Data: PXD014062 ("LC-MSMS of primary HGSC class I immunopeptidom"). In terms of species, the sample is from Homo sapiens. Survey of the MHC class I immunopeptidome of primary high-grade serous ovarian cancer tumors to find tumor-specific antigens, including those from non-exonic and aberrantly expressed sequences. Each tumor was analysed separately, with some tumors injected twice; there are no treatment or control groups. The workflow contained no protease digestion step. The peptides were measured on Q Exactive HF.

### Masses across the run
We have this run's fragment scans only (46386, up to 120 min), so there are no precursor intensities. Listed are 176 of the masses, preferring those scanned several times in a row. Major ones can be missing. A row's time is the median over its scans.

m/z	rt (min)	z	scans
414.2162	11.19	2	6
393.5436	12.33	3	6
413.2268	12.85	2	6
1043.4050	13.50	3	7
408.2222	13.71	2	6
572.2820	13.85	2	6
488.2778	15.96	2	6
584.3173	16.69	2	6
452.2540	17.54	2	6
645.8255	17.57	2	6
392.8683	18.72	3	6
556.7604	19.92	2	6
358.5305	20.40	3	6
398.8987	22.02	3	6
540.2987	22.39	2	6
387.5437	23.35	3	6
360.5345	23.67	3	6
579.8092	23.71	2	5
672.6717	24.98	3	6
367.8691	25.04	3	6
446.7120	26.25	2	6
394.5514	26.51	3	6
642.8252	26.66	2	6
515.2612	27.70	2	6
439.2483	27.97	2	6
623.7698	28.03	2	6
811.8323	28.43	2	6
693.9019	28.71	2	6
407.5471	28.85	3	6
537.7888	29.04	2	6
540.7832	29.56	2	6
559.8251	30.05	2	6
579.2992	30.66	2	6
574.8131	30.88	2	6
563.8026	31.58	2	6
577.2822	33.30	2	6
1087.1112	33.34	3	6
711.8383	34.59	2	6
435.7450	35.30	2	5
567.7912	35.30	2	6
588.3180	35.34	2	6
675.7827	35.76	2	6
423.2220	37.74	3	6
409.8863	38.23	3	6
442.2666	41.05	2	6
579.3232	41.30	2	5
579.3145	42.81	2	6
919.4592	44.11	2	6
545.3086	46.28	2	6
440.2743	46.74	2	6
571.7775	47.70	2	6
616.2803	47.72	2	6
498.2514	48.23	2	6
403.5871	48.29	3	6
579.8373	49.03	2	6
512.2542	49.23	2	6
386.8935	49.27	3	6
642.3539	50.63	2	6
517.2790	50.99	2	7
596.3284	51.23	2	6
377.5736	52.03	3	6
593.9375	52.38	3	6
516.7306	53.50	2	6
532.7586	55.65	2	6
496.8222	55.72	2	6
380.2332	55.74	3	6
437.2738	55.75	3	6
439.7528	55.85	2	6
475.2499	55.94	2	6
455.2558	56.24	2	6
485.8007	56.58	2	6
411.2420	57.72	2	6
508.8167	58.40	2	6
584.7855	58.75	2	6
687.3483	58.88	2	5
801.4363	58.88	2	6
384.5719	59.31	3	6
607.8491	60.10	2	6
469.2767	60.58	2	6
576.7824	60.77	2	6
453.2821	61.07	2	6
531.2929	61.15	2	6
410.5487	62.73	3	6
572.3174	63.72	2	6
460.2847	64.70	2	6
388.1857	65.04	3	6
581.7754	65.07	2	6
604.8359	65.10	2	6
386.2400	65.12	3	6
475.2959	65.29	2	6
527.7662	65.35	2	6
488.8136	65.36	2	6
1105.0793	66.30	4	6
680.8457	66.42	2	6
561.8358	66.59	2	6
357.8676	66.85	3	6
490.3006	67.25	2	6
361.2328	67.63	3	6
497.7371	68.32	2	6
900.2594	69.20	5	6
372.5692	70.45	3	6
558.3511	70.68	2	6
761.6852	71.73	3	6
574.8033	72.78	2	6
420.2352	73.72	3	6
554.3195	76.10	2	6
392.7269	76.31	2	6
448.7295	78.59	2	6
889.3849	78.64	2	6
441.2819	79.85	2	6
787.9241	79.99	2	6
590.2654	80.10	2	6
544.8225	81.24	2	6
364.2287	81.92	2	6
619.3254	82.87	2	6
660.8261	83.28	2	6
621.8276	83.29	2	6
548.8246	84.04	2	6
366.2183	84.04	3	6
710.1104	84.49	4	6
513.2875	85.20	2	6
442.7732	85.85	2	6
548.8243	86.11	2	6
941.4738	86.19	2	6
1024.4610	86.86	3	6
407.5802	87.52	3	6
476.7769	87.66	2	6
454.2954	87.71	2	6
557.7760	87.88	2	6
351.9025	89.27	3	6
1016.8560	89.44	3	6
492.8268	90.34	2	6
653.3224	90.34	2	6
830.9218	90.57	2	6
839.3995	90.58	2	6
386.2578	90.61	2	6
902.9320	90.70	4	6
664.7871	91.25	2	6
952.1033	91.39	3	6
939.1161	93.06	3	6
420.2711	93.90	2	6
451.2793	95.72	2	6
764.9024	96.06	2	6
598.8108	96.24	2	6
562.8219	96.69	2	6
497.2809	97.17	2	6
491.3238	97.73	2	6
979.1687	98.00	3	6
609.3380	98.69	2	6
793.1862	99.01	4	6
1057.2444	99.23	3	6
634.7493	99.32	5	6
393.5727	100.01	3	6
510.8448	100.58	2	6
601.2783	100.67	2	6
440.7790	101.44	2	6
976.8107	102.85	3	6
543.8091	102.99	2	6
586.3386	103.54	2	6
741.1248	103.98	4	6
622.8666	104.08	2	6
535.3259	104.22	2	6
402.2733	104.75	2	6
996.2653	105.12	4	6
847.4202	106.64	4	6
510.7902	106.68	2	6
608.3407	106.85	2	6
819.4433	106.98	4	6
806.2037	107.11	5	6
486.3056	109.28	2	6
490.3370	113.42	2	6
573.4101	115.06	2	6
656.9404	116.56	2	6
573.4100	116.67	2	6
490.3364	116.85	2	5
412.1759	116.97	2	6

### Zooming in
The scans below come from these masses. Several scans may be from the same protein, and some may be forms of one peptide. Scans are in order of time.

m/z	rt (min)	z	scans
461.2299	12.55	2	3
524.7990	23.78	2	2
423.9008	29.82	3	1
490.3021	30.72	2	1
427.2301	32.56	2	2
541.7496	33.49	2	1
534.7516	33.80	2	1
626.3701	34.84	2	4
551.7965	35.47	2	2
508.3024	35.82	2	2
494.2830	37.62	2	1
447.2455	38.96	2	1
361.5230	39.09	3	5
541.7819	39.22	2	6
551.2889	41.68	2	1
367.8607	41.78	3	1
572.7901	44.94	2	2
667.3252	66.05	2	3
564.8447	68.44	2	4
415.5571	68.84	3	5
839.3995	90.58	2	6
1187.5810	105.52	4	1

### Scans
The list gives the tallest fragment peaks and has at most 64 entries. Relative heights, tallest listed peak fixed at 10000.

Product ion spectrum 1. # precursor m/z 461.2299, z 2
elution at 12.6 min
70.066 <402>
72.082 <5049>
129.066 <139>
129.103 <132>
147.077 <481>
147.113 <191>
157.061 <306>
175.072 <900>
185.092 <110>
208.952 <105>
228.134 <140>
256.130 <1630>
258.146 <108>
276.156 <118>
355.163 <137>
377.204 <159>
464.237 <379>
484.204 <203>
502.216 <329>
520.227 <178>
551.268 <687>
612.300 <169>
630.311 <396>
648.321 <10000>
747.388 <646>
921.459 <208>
Suggested sequence: SSVPSSTEK (high)
Matched peaks: 70.066 is imm. P, 72.082 is imm. V, 129.103 is y1-H2O+, 147.077 is a2+, 147.113 is y1+, 157.061 is b2-H2O+, 175.072 is b2+, 185.092 is internal PS, 256.130 is b3-H2O+, 258.146 is y2-H2O+, 276.156 is y2+, 377.204 is y3+, 464.237 is y4+, 502.216 is internal PSSTE, 551.268 is y5+, 630.311 is y6-H2O+, 648.321 is y6+, 747.388 is y7+, 921.459 is parent+

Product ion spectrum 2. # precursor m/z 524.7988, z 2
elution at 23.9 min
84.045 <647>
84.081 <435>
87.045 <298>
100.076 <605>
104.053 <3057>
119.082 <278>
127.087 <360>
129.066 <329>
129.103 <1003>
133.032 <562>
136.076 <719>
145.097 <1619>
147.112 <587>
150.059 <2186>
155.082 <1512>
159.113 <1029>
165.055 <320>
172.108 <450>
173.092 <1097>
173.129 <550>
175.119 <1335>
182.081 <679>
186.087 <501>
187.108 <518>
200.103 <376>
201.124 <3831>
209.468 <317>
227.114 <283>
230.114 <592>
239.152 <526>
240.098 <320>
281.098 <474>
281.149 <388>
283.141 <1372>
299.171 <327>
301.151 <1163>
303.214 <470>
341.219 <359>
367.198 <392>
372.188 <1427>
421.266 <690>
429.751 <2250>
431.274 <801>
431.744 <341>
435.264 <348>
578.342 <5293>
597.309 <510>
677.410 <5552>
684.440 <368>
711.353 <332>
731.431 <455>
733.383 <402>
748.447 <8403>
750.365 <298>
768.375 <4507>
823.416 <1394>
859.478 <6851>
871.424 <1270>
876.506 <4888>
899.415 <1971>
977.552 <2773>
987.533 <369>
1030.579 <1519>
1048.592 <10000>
Suggested sequence: ATQAVFQKR (high)
Matched peaks: 84.045 is imm. Q-NH3, 84.081 is imm. K-NH3, 145.097 is a2+, 155.082 is b2-H2O+, 172.108 is internal QA-CO, 173.092 is b2+, 175.119 is y1+, 200.103 is internal QA, 230.114 is internal TQ, 283.141 is b3-H2O+, 299.171 is internal QAV, 301.151 is b3+, 303.214 is y2+, 372.188 is b4+, 431.274 is y3+, 578.342 is y4+, 677.410 is y5+, 748.447 is y6+, 859.478 is y7-NH3+, 876.506 is y7+, 977.552 is y8+, 1048.592 is parent+
Probable second peptide in the scan: SPRQQGGGMM, 2+, precursor 524.74. Ions: 150.059 is y1+, 281.098 is y2+, 597.309 is b5+, 711.353 is b7+, 768.375 is b8+, 899.415 is b9+

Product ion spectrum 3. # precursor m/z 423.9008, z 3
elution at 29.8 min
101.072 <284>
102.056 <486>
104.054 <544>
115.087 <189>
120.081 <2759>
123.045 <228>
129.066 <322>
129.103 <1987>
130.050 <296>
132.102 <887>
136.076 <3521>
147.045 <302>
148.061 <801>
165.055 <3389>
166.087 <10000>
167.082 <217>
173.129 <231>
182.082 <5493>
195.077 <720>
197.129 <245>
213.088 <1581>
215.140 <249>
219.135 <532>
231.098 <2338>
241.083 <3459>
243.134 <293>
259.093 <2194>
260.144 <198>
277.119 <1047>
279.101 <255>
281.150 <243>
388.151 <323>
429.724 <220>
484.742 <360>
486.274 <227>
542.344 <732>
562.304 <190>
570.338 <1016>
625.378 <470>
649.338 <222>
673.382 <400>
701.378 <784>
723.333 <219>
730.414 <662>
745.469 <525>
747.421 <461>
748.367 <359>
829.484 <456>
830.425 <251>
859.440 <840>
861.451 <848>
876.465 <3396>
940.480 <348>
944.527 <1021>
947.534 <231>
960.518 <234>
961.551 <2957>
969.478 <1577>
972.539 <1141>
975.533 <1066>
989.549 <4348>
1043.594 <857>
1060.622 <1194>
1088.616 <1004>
Suggested sequence: KMKKSSGEIVY (high)
Matched peaks: 102.056 is imm. E, 104.054 is imm. M, 136.076 is imm. Y, 182.082 is y1+, 260.144 is b2+, 281.150 is y2+, 486.274 is b9-H2O++, 747.421 is b7+, 859.440 is b8-NH3+, 876.465 is b8+, 961.551 is a9+, 989.549 is b9+, 1060.622 is a10+, 1088.616 is b10+

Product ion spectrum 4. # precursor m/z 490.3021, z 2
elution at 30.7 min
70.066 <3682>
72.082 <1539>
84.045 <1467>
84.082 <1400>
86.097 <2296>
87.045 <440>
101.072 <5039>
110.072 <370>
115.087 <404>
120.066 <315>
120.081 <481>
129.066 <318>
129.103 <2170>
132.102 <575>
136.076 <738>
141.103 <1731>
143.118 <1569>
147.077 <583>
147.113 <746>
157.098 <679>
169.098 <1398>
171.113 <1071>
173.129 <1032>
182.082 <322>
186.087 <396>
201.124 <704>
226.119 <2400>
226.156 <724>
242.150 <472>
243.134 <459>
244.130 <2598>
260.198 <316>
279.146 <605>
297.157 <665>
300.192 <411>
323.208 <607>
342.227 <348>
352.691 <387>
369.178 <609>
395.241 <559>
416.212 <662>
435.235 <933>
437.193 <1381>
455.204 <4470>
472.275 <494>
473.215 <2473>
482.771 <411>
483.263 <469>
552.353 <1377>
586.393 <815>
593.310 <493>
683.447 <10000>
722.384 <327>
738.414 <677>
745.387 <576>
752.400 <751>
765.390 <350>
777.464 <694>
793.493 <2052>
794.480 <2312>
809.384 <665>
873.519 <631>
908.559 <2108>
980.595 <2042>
Suggested sequence: APQPPKTKL (high)
Matched peaks: 70.066 is imm. P, 84.045 is imm. Q-NH3, 84.082 is imm. K-NH3, 86.097 is imm. L/I, 101.072 is imm. Q, 132.102 is y1+, 141.103 is a2+, 169.098 is b2+, 260.198 is y2+, 279.146 is b3-H2O+, 297.157 is b3+, 323.208 is internal PPK, 342.227 is y6++, 552.353 is internal PPKTK, 586.393 is y5+, 683.447 is y6+, 793.493 is y7-H2O+, 794.480 is y7-NH3+, 908.559 is y8+

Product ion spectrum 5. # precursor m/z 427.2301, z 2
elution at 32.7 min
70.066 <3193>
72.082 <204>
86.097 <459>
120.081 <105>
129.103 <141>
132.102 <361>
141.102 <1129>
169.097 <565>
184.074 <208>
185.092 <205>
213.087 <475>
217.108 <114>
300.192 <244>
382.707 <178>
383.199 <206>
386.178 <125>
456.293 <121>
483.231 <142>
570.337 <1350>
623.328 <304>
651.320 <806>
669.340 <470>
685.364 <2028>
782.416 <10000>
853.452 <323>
Suggested sequence: APDNRPAL (high)
Matched peaks: 70.066 is imm. P, 86.097 is imm. L/I, 132.102 is y1+, 141.102 is a2+, 169.097 is b2+, 185.092 is internal PD-CO, 213.087 is internal PD, 300.192 is y3+, 382.707 is y7-H2O++, 383.199 is y7-NH3++, 386.178 is internal DNR, 456.293 is y4+, 483.231 is internal PDNR, 570.337 is y5+, 623.328 is a6+, 651.320 is b6+, 685.364 is y6+, 782.416 is y7+, 853.452 is parent+

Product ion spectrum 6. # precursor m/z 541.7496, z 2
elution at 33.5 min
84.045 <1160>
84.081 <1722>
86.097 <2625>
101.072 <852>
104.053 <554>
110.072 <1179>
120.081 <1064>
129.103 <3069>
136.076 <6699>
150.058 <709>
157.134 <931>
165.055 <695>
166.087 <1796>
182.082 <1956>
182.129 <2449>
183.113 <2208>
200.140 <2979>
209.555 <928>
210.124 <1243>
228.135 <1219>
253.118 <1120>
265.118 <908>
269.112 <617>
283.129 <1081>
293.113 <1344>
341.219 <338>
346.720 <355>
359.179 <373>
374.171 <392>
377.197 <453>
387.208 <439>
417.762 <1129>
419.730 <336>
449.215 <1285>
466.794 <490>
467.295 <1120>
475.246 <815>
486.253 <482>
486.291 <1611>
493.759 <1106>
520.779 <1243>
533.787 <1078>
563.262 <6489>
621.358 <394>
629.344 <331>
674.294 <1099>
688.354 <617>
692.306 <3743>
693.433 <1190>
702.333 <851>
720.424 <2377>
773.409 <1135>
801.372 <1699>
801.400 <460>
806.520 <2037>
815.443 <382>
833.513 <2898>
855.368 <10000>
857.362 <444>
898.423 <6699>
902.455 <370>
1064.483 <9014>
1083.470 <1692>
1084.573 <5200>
Suggested sequence: QVYEGERAM (high)
Matched peaks: 84.045 is imm. E-H2O, 101.072 is a1+, 104.053 is imm. M, 136.076 is imm. Y, 150.058 is y1+, 200.140 is a2+, 210.124 is b2-H2O+, 228.135 is b2+, 374.171 is b3-NH3+, 377.197 is y3+, 563.262 is y5+, 674.294 is y6-H2O+, 692.306 is y6+, 855.368 is y7+

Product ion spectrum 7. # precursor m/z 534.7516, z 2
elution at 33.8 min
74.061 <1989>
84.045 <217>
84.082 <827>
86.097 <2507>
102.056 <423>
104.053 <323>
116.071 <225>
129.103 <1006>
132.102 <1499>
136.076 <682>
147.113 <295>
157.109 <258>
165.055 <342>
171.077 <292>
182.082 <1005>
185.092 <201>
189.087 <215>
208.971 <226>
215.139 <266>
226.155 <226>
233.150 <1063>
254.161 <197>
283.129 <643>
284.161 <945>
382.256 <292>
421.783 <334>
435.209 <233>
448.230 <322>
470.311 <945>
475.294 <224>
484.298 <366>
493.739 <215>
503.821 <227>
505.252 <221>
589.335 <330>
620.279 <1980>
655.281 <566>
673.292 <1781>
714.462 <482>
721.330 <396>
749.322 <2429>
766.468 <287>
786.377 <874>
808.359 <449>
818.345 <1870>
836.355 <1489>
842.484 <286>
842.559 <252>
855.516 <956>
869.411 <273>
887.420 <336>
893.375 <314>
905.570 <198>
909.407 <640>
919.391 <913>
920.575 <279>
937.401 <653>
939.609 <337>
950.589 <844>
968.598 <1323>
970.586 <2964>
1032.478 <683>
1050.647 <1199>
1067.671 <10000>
Suggested sequence: RQYGDESTL (high)
Matched peaks: 74.061 is imm. T, 84.045 is imm. E-H2O, 86.097 is imm. L/I, 102.056 is imm. E, 132.102 is y1+, 136.076 is imm. Y, 215.139 is y2-H2O+, 233.150 is y2+, 448.230 is b3+, 505.252 is b4+, 620.279 is b5+, 721.330 is a6+, 749.322 is b6+, 808.359 is a7+, 818.345 is b7-H2O+, 836.355 is b7+, 909.407 is a8+, 919.391 is b8-H2O+, 937.401 is b8+

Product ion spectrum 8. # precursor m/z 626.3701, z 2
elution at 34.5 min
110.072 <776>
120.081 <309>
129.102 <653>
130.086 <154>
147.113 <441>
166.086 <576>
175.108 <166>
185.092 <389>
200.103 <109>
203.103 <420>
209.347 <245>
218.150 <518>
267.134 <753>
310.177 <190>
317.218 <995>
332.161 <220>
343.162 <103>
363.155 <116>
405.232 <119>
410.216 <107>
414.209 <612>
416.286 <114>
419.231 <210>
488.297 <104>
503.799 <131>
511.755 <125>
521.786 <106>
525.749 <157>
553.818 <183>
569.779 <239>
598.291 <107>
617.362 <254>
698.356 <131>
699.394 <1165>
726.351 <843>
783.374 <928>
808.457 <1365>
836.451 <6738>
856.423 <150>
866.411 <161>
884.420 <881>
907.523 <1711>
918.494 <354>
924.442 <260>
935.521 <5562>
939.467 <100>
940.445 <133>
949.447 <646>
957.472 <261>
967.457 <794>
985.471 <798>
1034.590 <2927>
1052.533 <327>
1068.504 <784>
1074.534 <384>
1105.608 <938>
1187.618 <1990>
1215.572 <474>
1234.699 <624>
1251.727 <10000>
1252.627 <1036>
Suggested sequence: RIFAPNHVVAK (high)
Matched peaks: 110.072 is imm. H, 120.081 is imm. F, 129.102 is y1-H2O+, 130.086 is y1-NH3+, 147.113 is y1+, 218.150 is y2+, 317.218 is y3+, 410.216 is b7-NH3++, 416.286 is y4+, 488.297 is b4+, 617.362 is parent-H2O++, 699.394 is b6+, 808.457 is a7+, 836.451 is b7+, 907.523 is a8+, 918.494 is b8-NH3+, 935.521 is b8+, 1034.590 is b9+, 1251.727 is parent+
Probable second peptide in the scan: RQEPSQGTTTF, 2+, precursor 626.30. Ions: 166.086 is y1+, 267.134 is y2+, 414.209 is b3+, 598.291 is b5+, 726.351 is b6+, 783.374 is b7+, 884.420 is b8+, 985.471 is b9+

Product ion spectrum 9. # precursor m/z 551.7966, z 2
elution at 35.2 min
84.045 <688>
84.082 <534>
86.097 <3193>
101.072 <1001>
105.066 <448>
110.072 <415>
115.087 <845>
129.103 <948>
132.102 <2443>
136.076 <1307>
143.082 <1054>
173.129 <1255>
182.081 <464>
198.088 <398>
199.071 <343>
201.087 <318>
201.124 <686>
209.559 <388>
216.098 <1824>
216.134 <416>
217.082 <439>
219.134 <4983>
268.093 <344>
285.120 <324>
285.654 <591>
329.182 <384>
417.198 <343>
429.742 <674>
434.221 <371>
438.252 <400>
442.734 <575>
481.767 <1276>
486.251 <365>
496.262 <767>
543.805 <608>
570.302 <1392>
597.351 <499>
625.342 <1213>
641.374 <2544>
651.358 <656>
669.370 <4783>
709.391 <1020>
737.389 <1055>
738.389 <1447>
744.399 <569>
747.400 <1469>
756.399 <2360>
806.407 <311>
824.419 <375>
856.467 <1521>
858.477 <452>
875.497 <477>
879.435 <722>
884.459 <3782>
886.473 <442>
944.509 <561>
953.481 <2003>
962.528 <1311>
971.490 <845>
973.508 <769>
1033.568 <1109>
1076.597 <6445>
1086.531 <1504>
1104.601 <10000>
Suggested sequence: TPRNTVSQSI (fairly high)
Matched peaks: 84.045 is imm. Q-NH3, 86.097 is imm. L/I, 101.072 is imm. Q, 132.102 is y1+, 201.124 is y2-H2O+, 219.134 is y2+, 285.654 is b5++, 329.182 is y3-H2O+, 417.198 is y4-NH3+, 434.221 is y4+, 442.734 is b8++, 486.251 is b9++, 570.302 is b5+, 641.374 is a6+, 651.358 is b6-H2O+, 669.370 is b6+, 738.389 is b7-H2O+, 756.399 is b7+, 856.467 is a8+, 884.459 is b8+, 886.473 is y8-H2O+, 953.481 is b9-H2O+, 971.490 is b9+

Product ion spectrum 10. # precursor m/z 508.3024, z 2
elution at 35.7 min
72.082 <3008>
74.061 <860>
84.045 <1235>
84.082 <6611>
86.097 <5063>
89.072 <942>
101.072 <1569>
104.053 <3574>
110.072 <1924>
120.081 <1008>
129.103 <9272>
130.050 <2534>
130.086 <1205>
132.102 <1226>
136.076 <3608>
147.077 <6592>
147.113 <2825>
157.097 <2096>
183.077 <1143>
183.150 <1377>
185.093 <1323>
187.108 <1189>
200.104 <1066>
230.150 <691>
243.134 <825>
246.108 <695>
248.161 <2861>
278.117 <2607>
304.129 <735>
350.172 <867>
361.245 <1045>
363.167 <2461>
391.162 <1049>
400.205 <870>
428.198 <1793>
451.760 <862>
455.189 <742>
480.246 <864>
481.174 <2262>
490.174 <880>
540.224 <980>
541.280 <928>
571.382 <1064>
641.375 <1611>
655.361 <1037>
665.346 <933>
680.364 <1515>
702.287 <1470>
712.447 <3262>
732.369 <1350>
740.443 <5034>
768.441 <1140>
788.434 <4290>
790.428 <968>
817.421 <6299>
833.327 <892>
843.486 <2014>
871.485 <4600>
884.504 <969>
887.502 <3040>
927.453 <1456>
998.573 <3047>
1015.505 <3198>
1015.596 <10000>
Suggested sequence: KVCNPIITK (high)
Matched peaks: 72.082 is imm. V, 74.061 is imm. T, 84.082 is imm. K-NH3, 86.097 is imm. L/I, 129.103 is y1-H2O+, 130.086 is y1-NH3+, 147.113 is y1+, 230.150 is y2-H2O+, 248.161 is y2+, 361.245 is y3+, 428.198 is b4-NH3+, 571.382 is y5+, 655.361 is b6+, 768.441 is b7+, 788.434 is y7+, 887.502 is y8+, 1015.596 is parent+
Probable second peptide in the scan: VQRVASVMQ, 2+, precursor 509.28. Ions: 147.077 is y1+, 278.117 is y2+, 641.375 is b6+, 740.443 is b7+, 790.428 is y7+, 871.485 is b8+

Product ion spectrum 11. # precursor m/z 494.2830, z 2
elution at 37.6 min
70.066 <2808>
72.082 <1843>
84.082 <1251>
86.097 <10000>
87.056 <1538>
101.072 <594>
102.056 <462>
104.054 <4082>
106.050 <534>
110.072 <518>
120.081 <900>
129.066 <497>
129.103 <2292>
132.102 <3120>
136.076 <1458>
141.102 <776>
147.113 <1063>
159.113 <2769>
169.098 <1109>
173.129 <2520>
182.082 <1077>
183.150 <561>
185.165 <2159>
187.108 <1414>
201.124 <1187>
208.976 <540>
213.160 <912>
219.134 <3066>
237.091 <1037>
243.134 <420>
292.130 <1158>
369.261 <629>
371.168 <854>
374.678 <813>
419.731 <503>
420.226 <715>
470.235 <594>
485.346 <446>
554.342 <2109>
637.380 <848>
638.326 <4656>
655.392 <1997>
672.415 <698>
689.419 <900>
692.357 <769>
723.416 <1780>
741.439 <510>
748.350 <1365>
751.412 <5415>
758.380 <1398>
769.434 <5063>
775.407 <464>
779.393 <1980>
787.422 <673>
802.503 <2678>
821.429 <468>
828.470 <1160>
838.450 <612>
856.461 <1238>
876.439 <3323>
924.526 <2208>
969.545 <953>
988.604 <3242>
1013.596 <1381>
Suggested sequence: LVRANTNSL (high)
Matched peaks: 72.082 is imm. V, 86.097 is imm. L/I, 87.056 is imm. N, 132.102 is y1+, 185.165 is a2+, 201.124 is y2-H2O+, 213.160 is b2+, 219.134 is y2+, 369.261 is b3+, 419.731 is b8-H2O++, 420.226 is b8-NH3++, 554.342 is b5+, 637.380 is b6-H2O+, 655.392 is b6+, 741.439 is a7+, 758.380 is y7-NH3+, 769.434 is b7+, 775.407 is y7+, 828.470 is a8+, 838.450 is b8-H2O+, 856.461 is b8+

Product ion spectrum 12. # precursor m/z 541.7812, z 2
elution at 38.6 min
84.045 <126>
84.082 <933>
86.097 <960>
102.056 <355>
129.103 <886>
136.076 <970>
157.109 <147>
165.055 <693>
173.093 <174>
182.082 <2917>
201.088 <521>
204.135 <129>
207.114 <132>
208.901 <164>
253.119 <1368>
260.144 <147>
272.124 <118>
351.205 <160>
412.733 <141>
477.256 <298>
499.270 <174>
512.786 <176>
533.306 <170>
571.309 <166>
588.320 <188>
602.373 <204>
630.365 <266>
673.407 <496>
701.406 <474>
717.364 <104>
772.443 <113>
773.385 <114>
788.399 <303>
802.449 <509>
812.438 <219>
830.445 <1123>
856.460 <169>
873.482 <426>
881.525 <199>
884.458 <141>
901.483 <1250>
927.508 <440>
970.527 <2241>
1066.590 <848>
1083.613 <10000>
Suggested sequence: KMKEIAEAY (high)
Matched peaks: 84.045 is imm. E-H2O, 84.082 is imm. K-NH3, 86.097 is imm. L/I, 102.056 is imm. E, 136.076 is imm. Y, 182.082 is y1+, 253.119 is y2+, 260.144 is b2+, 272.124 is internal AEA, 351.205 is b6++, 499.270 is b4-H2O+, 602.373 is a5+, 630.365 is b5+, 673.407 is a6+, 701.406 is b6+, 802.449 is a7+, 812.438 is b7-H2O+, 830.445 is b7+, 873.482 is a8+, 884.458 is b8-NH3+, 901.483 is b8+

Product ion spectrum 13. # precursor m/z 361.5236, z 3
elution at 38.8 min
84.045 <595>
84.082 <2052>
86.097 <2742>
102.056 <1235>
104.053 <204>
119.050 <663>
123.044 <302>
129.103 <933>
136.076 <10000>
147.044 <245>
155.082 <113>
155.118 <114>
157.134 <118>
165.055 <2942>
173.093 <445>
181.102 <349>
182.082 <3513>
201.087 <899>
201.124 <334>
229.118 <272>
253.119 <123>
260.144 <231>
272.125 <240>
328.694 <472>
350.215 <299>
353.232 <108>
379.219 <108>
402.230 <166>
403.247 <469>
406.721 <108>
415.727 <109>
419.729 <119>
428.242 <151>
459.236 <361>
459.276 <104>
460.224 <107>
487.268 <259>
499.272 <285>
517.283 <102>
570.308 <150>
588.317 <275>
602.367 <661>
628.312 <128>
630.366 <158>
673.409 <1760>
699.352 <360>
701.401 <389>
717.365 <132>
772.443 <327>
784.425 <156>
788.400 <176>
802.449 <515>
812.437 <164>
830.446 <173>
The same neutral mass as scan 12, in a different charge state and at about the same time. The peaks in common include scan 12's b2+, b5+, b6+, b7+, y1+ and y2+.
Suggested sequence: KMKEIAEAY (high)
Matched peaks: 84.045 is imm. E-H2O, 84.082 is imm. K-NH3, 86.097 is imm. L/I, 102.056 is imm. E, 104.053 is imm. M, 136.076 is imm. Y, 173.093 is internal AE-CO, 182.082 is y1+, 201.087 is internal AE, 253.119 is y2+, 260.144 is b2+, 272.125 is internal AEA, 406.721 is b7-H2O++, 415.727 is b7++, 499.272 is b4-H2O+, 517.283 is b4+, 602.367 is a5+, 630.366 is b5+, 673.409 is a6+, 701.401 is b6+, 802.449 is a7+, 812.437 is b7-H2O+, 830.446 is b7+

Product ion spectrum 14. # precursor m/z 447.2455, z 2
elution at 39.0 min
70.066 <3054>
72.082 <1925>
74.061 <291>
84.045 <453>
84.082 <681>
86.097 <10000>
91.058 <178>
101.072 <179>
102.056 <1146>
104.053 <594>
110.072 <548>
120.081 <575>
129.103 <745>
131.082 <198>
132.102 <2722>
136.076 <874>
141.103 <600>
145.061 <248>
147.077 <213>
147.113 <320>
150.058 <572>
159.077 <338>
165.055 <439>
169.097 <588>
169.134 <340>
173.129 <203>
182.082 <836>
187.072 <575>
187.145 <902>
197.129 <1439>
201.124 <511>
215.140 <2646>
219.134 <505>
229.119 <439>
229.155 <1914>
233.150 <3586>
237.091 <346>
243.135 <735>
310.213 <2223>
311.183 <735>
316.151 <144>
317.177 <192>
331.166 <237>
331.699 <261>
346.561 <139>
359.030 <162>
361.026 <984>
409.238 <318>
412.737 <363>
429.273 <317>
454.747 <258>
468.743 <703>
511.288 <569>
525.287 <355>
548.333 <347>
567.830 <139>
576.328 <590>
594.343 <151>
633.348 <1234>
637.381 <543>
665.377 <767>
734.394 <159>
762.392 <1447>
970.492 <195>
Suggested sequence: GPRPPAGEL (medium)
Matched peaks: 70.066 is imm. P, 84.045 is imm. E-H2O, 86.097 is imm. L/I, 102.056 is imm. E, 132.102 is y1+, 243.135 is y2-H2O+, 311.183 is b3+, 317.177 is b7++, 548.333 is a6+, 576.328 is b6+, 633.348 is b7+, 734.394 is a8+, 762.392 is b8+

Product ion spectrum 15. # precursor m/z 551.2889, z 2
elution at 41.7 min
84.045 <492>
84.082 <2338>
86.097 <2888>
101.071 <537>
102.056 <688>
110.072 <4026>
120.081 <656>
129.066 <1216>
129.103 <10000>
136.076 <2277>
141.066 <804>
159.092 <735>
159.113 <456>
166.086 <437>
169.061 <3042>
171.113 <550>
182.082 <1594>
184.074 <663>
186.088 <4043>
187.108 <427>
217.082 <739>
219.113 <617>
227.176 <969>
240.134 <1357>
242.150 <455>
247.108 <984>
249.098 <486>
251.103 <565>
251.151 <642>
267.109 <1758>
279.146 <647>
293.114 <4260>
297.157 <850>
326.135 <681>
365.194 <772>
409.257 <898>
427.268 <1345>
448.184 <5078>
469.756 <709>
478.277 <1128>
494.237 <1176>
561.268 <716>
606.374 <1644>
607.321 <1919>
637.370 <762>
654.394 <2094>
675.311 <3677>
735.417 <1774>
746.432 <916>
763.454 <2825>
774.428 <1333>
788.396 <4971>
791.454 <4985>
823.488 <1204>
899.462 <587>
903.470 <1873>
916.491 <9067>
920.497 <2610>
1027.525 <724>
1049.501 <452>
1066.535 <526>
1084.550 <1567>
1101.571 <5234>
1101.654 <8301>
Suggested sequence: GQKINIHEY (high)
Matched peaks: 84.045 is imm. E-H2O, 84.082 is imm. K-NH3, 86.097 is imm. L/I, 101.071 is imm. Q, 102.056 is imm. E, 110.072 is imm. H, 136.076 is imm. Y, 169.061 is b2-NH3+, 182.082 is y1+, 186.088 is b2+, 249.098 is internal HE-H2O, 251.151 is internal IH, 267.109 is internal HE, 293.114 is y2-H2O+, 297.157 is b3-NH3+, 365.194 is internal NIH, 409.257 is b4-H2O+, 427.268 is b4+, 448.184 is y3+, 478.277 is internal INIH, 494.237 is internal NIHE, 561.268 is y4+, 637.370 is b6-NH3+, 654.394 is b6+, 675.311 is y5+, 763.454 is a7+, 774.428 is b7-NH3+, 788.396 is y6+, 791.454 is b7+, 899.462 is y7-NH3+, 903.470 is b8-NH3+, 916.491 is y7+, 920.497 is b8+, 1027.525 is y8-NH3+, 1101.571 is parent+

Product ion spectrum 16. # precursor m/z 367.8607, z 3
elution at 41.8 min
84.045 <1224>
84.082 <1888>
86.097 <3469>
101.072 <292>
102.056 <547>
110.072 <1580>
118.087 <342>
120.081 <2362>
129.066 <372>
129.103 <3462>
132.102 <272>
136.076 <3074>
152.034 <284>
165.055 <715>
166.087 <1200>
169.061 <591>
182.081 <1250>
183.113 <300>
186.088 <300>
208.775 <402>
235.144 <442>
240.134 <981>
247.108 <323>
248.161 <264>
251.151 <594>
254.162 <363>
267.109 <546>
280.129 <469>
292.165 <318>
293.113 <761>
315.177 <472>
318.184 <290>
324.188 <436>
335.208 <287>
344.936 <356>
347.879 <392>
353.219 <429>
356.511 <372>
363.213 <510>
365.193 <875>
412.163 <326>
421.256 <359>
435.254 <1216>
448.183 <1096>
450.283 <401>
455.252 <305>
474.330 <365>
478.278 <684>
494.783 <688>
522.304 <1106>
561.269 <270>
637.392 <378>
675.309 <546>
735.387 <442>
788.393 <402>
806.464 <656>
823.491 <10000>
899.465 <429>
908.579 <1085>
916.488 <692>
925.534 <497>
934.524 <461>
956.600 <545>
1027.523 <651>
The same neutral mass as scan 15, at another charge and at about the same time. Recurring here: scan 15's b2+, y1+, y3+, y4+, y5+, y6+ and y7+.
Suggested sequence: GQKINIHEY (high)
Matched peaks: 84.045 is imm. E-H2O, 84.082 is imm. K-NH3, 86.097 is imm. L/I, 101.072 is imm. Q, 102.056 is imm. E, 110.072 is imm. H, 136.076 is imm. Y, 169.061 is b2-NH3+, 182.081 is y1+, 186.088 is b2+, 293.113 is y2-H2O+, 365.193 is internal NIH, 448.183 is y3+, 478.278 is internal INIH, 561.269 is y4+, 675.309 is y5+, 788.393 is y6+, 899.465 is y7-NH3+, 916.488 is y7+, 1027.523 is y8-NH3+

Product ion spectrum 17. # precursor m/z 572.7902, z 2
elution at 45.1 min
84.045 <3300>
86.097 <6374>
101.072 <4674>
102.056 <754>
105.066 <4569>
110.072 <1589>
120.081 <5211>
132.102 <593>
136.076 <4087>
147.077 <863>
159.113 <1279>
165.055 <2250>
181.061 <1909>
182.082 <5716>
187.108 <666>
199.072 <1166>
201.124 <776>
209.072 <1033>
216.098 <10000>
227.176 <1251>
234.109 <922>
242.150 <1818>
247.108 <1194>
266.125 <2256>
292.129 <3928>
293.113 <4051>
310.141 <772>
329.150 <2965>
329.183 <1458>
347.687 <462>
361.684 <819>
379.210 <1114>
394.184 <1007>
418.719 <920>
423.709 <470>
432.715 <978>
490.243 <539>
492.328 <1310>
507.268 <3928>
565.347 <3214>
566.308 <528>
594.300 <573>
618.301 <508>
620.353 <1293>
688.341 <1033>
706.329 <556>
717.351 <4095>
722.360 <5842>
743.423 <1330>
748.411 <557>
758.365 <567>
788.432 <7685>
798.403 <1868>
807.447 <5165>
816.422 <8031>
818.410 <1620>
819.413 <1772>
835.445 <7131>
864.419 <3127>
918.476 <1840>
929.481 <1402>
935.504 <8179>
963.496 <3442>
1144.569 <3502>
Suggested sequence: SQIQHQLQY (high)
Matched peaks: 84.045 is imm. Q-NH3, 86.097 is imm. L/I, 101.072 is imm. Q, 110.072 is imm. H, 136.076 is imm. Y, 182.082 is y1+, 199.072 is b2-NH3+, 216.098 is b2+, 292.129 is y2-H2O+, 293.113 is y2-NH3+, 310.141 is y2+, 329.183 is b3+, 361.684 is b6++, 379.210 is internal IQH, 394.184 is internal QHQ, 507.268 is internal QIQH, 566.308 is a5+, 594.300 is b5+, 688.341 is y5+, 722.360 is b6+, 807.447 is a7+, 818.410 is b7-NH3+, 835.445 is b7+, 929.481 is y7+, 935.504 is a8+, 963.496 is b8+

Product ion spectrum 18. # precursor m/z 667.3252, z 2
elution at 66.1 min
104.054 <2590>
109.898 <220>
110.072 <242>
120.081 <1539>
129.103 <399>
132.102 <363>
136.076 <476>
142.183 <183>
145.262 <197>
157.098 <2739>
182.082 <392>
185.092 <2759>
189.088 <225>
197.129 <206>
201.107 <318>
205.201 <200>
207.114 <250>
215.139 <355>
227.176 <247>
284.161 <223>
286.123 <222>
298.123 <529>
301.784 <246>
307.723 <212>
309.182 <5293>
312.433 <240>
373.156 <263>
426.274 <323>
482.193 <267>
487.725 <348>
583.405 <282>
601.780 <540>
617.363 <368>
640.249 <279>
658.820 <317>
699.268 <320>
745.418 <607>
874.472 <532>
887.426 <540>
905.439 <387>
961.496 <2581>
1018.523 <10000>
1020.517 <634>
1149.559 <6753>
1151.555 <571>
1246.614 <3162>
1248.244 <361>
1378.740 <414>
Suggested sequence: SPMGSEQTRLDL (high)
Matched peaks: 104.054 is imm. M, 132.102 is y1+, 157.098 is a2+, 185.092 is b2+, 286.123 is internal PMG, 298.123 is b3-H2O+, 373.156 is b4+, 487.725 is b9++, 601.780 is b11++, 617.363 is y5+, 658.820 is parent-NH3++, 745.418 is y6+, 874.472 is y7+, 961.496 is y8+, 1018.523 is y9+, 1149.559 is y10+, 1246.614 is y11+

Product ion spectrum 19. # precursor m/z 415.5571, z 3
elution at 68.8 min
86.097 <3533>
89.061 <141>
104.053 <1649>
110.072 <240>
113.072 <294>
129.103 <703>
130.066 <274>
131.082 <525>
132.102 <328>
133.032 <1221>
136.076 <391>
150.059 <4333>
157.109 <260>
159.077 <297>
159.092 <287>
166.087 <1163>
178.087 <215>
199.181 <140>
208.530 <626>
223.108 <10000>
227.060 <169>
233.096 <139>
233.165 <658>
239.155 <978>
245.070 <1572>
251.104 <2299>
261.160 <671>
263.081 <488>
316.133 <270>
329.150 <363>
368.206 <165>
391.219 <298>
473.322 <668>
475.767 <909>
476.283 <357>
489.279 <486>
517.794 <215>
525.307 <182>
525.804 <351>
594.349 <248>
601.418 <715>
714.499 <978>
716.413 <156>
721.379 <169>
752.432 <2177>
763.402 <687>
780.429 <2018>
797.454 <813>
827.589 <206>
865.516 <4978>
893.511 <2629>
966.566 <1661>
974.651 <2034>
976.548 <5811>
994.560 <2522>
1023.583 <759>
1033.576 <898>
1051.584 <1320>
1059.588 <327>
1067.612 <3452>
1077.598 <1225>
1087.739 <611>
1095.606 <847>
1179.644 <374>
Suggested sequence: RPRPSWITTM (high)
Matched peaks: 86.097 is imm. L/I, 104.053 is imm. M, 150.059 is y1+, 159.092 is imm. W, 233.096 is y2-H2O+, 251.104 is y2+, 594.349 is b5+, 752.432 is a6+, 763.402 is b6-NH3+, 780.429 is b6+, 865.516 is a7+, 893.511 is b7+, 966.566 is a8+, 976.548 is b8-H2O+, 994.560 is b8+, 1067.612 is a9+, 1077.598 is b9-H2O+, 1095.606 is b9+
Probable second peptide in the scan: GTIFIIKGLRK, 3+, precursor 415.94. Ions: 159.077 is b2+, 473.322 is y4+, 601.418 is y5+, 714.499 is y6+, 827.589 is y7+, 974.651 is y8+, 1087.739 is y9+

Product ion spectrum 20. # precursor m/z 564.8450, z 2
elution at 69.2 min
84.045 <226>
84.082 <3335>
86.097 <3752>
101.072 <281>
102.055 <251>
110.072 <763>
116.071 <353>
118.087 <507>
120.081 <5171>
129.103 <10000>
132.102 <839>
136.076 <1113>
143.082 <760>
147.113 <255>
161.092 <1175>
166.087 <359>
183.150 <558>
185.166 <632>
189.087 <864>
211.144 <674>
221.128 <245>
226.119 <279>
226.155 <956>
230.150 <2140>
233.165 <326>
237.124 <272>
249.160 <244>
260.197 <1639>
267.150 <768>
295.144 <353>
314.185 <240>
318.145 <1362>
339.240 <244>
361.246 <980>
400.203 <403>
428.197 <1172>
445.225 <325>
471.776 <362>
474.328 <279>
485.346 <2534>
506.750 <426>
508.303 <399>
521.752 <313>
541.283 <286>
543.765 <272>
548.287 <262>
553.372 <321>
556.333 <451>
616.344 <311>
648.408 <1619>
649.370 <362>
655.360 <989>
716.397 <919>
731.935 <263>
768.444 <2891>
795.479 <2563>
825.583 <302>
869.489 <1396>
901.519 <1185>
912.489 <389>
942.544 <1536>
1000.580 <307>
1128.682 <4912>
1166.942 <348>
Against scan 10, this peptide measures about 113.09 Da heavier. Shared peaks include scan 10's b6+ and b7+. Shifted by that mass: that scan's y1+ to 260.197 (y2+ here), y2+ to 361.246 (y3+ here), y3+ to 474.328 (y4+ here), y7+ to 901.519 (y8+ here), y8+ to 1000.580 (y9+ here).
Suggested sequence: KVCNPIITKL (high)
Matched peaks: 84.082 is imm. K-NH3, 86.097 is imm. L/I, 132.102 is y1+, 211.144 is b2-NH3+, 260.197 is y2+, 361.246 is y3+, 428.197 is b4-NH3+, 445.225 is b4+, 474.328 is y4+, 553.372 is internal PIITK, 556.333 is parent-NH3++, 655.360 is b6+, 768.444 is b7+, 869.489 is b8+, 901.519 is y8+, 1000.580 is y9+, 1128.682 is parent+
Probable second peptide in the scan: STFFYPKLK, 2+, precursor 565.82. Ions: 147.113 is y1+, 189.087 is b2+, 485.346 is y4+, 648.408 is y5+, 795.479 is y6+, 942.544 is y7+

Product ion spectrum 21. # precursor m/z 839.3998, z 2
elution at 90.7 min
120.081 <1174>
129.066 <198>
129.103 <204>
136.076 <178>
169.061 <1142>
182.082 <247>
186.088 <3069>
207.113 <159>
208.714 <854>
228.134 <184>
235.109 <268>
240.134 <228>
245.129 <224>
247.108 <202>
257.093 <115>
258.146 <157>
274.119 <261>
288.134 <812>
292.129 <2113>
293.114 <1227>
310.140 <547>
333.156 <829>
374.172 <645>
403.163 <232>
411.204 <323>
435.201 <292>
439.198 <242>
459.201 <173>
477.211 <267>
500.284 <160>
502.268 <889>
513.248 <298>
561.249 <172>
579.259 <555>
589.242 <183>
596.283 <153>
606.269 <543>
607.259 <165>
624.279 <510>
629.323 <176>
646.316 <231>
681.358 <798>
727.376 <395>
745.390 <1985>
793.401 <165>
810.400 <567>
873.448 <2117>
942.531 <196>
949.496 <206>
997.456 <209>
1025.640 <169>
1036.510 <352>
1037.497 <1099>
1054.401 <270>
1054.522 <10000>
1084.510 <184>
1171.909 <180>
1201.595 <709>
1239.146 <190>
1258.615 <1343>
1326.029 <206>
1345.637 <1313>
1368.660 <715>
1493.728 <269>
Suggested sequence: GQFSGFPFEKGSVQY (high)
Matched peaks: 120.081 is imm. F, 136.076 is imm. Y, 169.061 is b2-NH3+, 182.082 is y1+, 186.088 is b2+, 207.113 is internal FS-CO, 228.134 is internal VQ, 235.109 is internal FS, 240.134 is internal EK-H2O, 245.129 is internal FP, 258.146 is internal EK, 292.129 is y2-H2O+, 293.114 is y2-NH3+, 310.140 is y2+, 333.156 is b3+, 374.172 is internal PFE, 403.163 is b4-NH3+, 439.198 is internal FSGF, 459.201 is b5-H2O+, 477.211 is b5+, 502.268 is internal PFEK, 596.283 is a6+, 606.269 is b6-H2O+, 624.279 is b6+, 646.316 is internal PFEKGS, 681.358 is y6+, 810.400 is y7+, 1036.510 is y9-H2O+, 1037.497 is y9-NH3+, 1054.522 is y9+, 1201.595 is y10+, 1258.615 is y11+, 1345.637 is y12+, 1368.660 is b13+

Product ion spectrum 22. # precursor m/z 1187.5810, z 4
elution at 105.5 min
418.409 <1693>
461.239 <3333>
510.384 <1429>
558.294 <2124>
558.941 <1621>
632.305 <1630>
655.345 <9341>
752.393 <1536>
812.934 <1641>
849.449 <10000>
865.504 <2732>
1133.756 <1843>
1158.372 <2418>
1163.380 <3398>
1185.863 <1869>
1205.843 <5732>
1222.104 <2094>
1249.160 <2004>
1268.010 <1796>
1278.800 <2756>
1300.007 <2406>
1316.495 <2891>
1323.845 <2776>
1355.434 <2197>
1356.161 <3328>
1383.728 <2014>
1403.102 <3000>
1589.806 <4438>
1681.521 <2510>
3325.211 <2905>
Suggested sequence: unidentified

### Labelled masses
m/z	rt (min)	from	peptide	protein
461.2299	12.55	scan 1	SSVPSSTEK	MUC1
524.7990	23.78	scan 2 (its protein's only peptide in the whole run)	ATQAVFQKR	RABGGTA (rests on one peptide)
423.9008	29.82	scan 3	KMKKSSGEIVY	RPL18A
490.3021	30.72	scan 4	APQPPKTKL	DNALI1
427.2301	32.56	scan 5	APDNRPAL	MUC1
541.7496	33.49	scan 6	QVYEGERAM	HSPA8 (or a close relative)
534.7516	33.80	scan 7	RQYGDESTL	PI4KA (or a close relative)
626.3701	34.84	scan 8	RIFAPNHVVAK	RPL18A
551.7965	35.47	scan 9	TPRNTVSQSI	-
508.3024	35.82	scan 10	KVCNPIITK	HSPA8
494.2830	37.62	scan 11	LVRANTNSL	HCFC1
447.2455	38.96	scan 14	GPRPPAGEL (uncertain)	CEBPB, if the peptide is right
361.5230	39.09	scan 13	KMKEIAEAY	HSPA8 (or a close relative)
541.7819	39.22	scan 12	KMKEIAEAY	HSPA8 (or a close relative)
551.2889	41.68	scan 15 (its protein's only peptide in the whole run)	GQKINIHEY	ERLEC1 (rests on one peptide)
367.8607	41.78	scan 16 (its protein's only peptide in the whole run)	GQKINIHEY	ERLEC1 (rests on one peptide)
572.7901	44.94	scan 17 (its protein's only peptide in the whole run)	SQIQHQLQY	PHACTR1 (rests on one peptide)
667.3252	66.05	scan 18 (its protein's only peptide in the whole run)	SPMGSEQTRLDL	ELMO3 (rests on one peptide)
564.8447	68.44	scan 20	KVCNPIITKL	HSPA8
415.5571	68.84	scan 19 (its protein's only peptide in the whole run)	RPRPSWITTM	PRCP (rests on one peptide)
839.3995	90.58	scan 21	GQFSGFPFEKGSVQY	DEK
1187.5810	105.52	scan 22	unlabelled	-

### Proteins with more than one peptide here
- Scans 1 and 5: 2 peptides of Mucin-1 (MUC1, P15941). These scans cover residues 43-51 and 941-948 of its 1255 residues.
- Scans 3 and 8: 2 peptides of Large ribosomal subunit protein eL20 (RPL18A, Q02543). These scans cover residues 31-41 and 53-63 of its 176 residues.
- Scans 6, 10, 12, 13 and 20: 4 peptides of Heat shock cognate 71 kDa protein (HSPA8, P11142). These scans cover residues 126-134, 441-449 and 601-610 of its 646 residues. 2 of the peptides could also come from a close relative.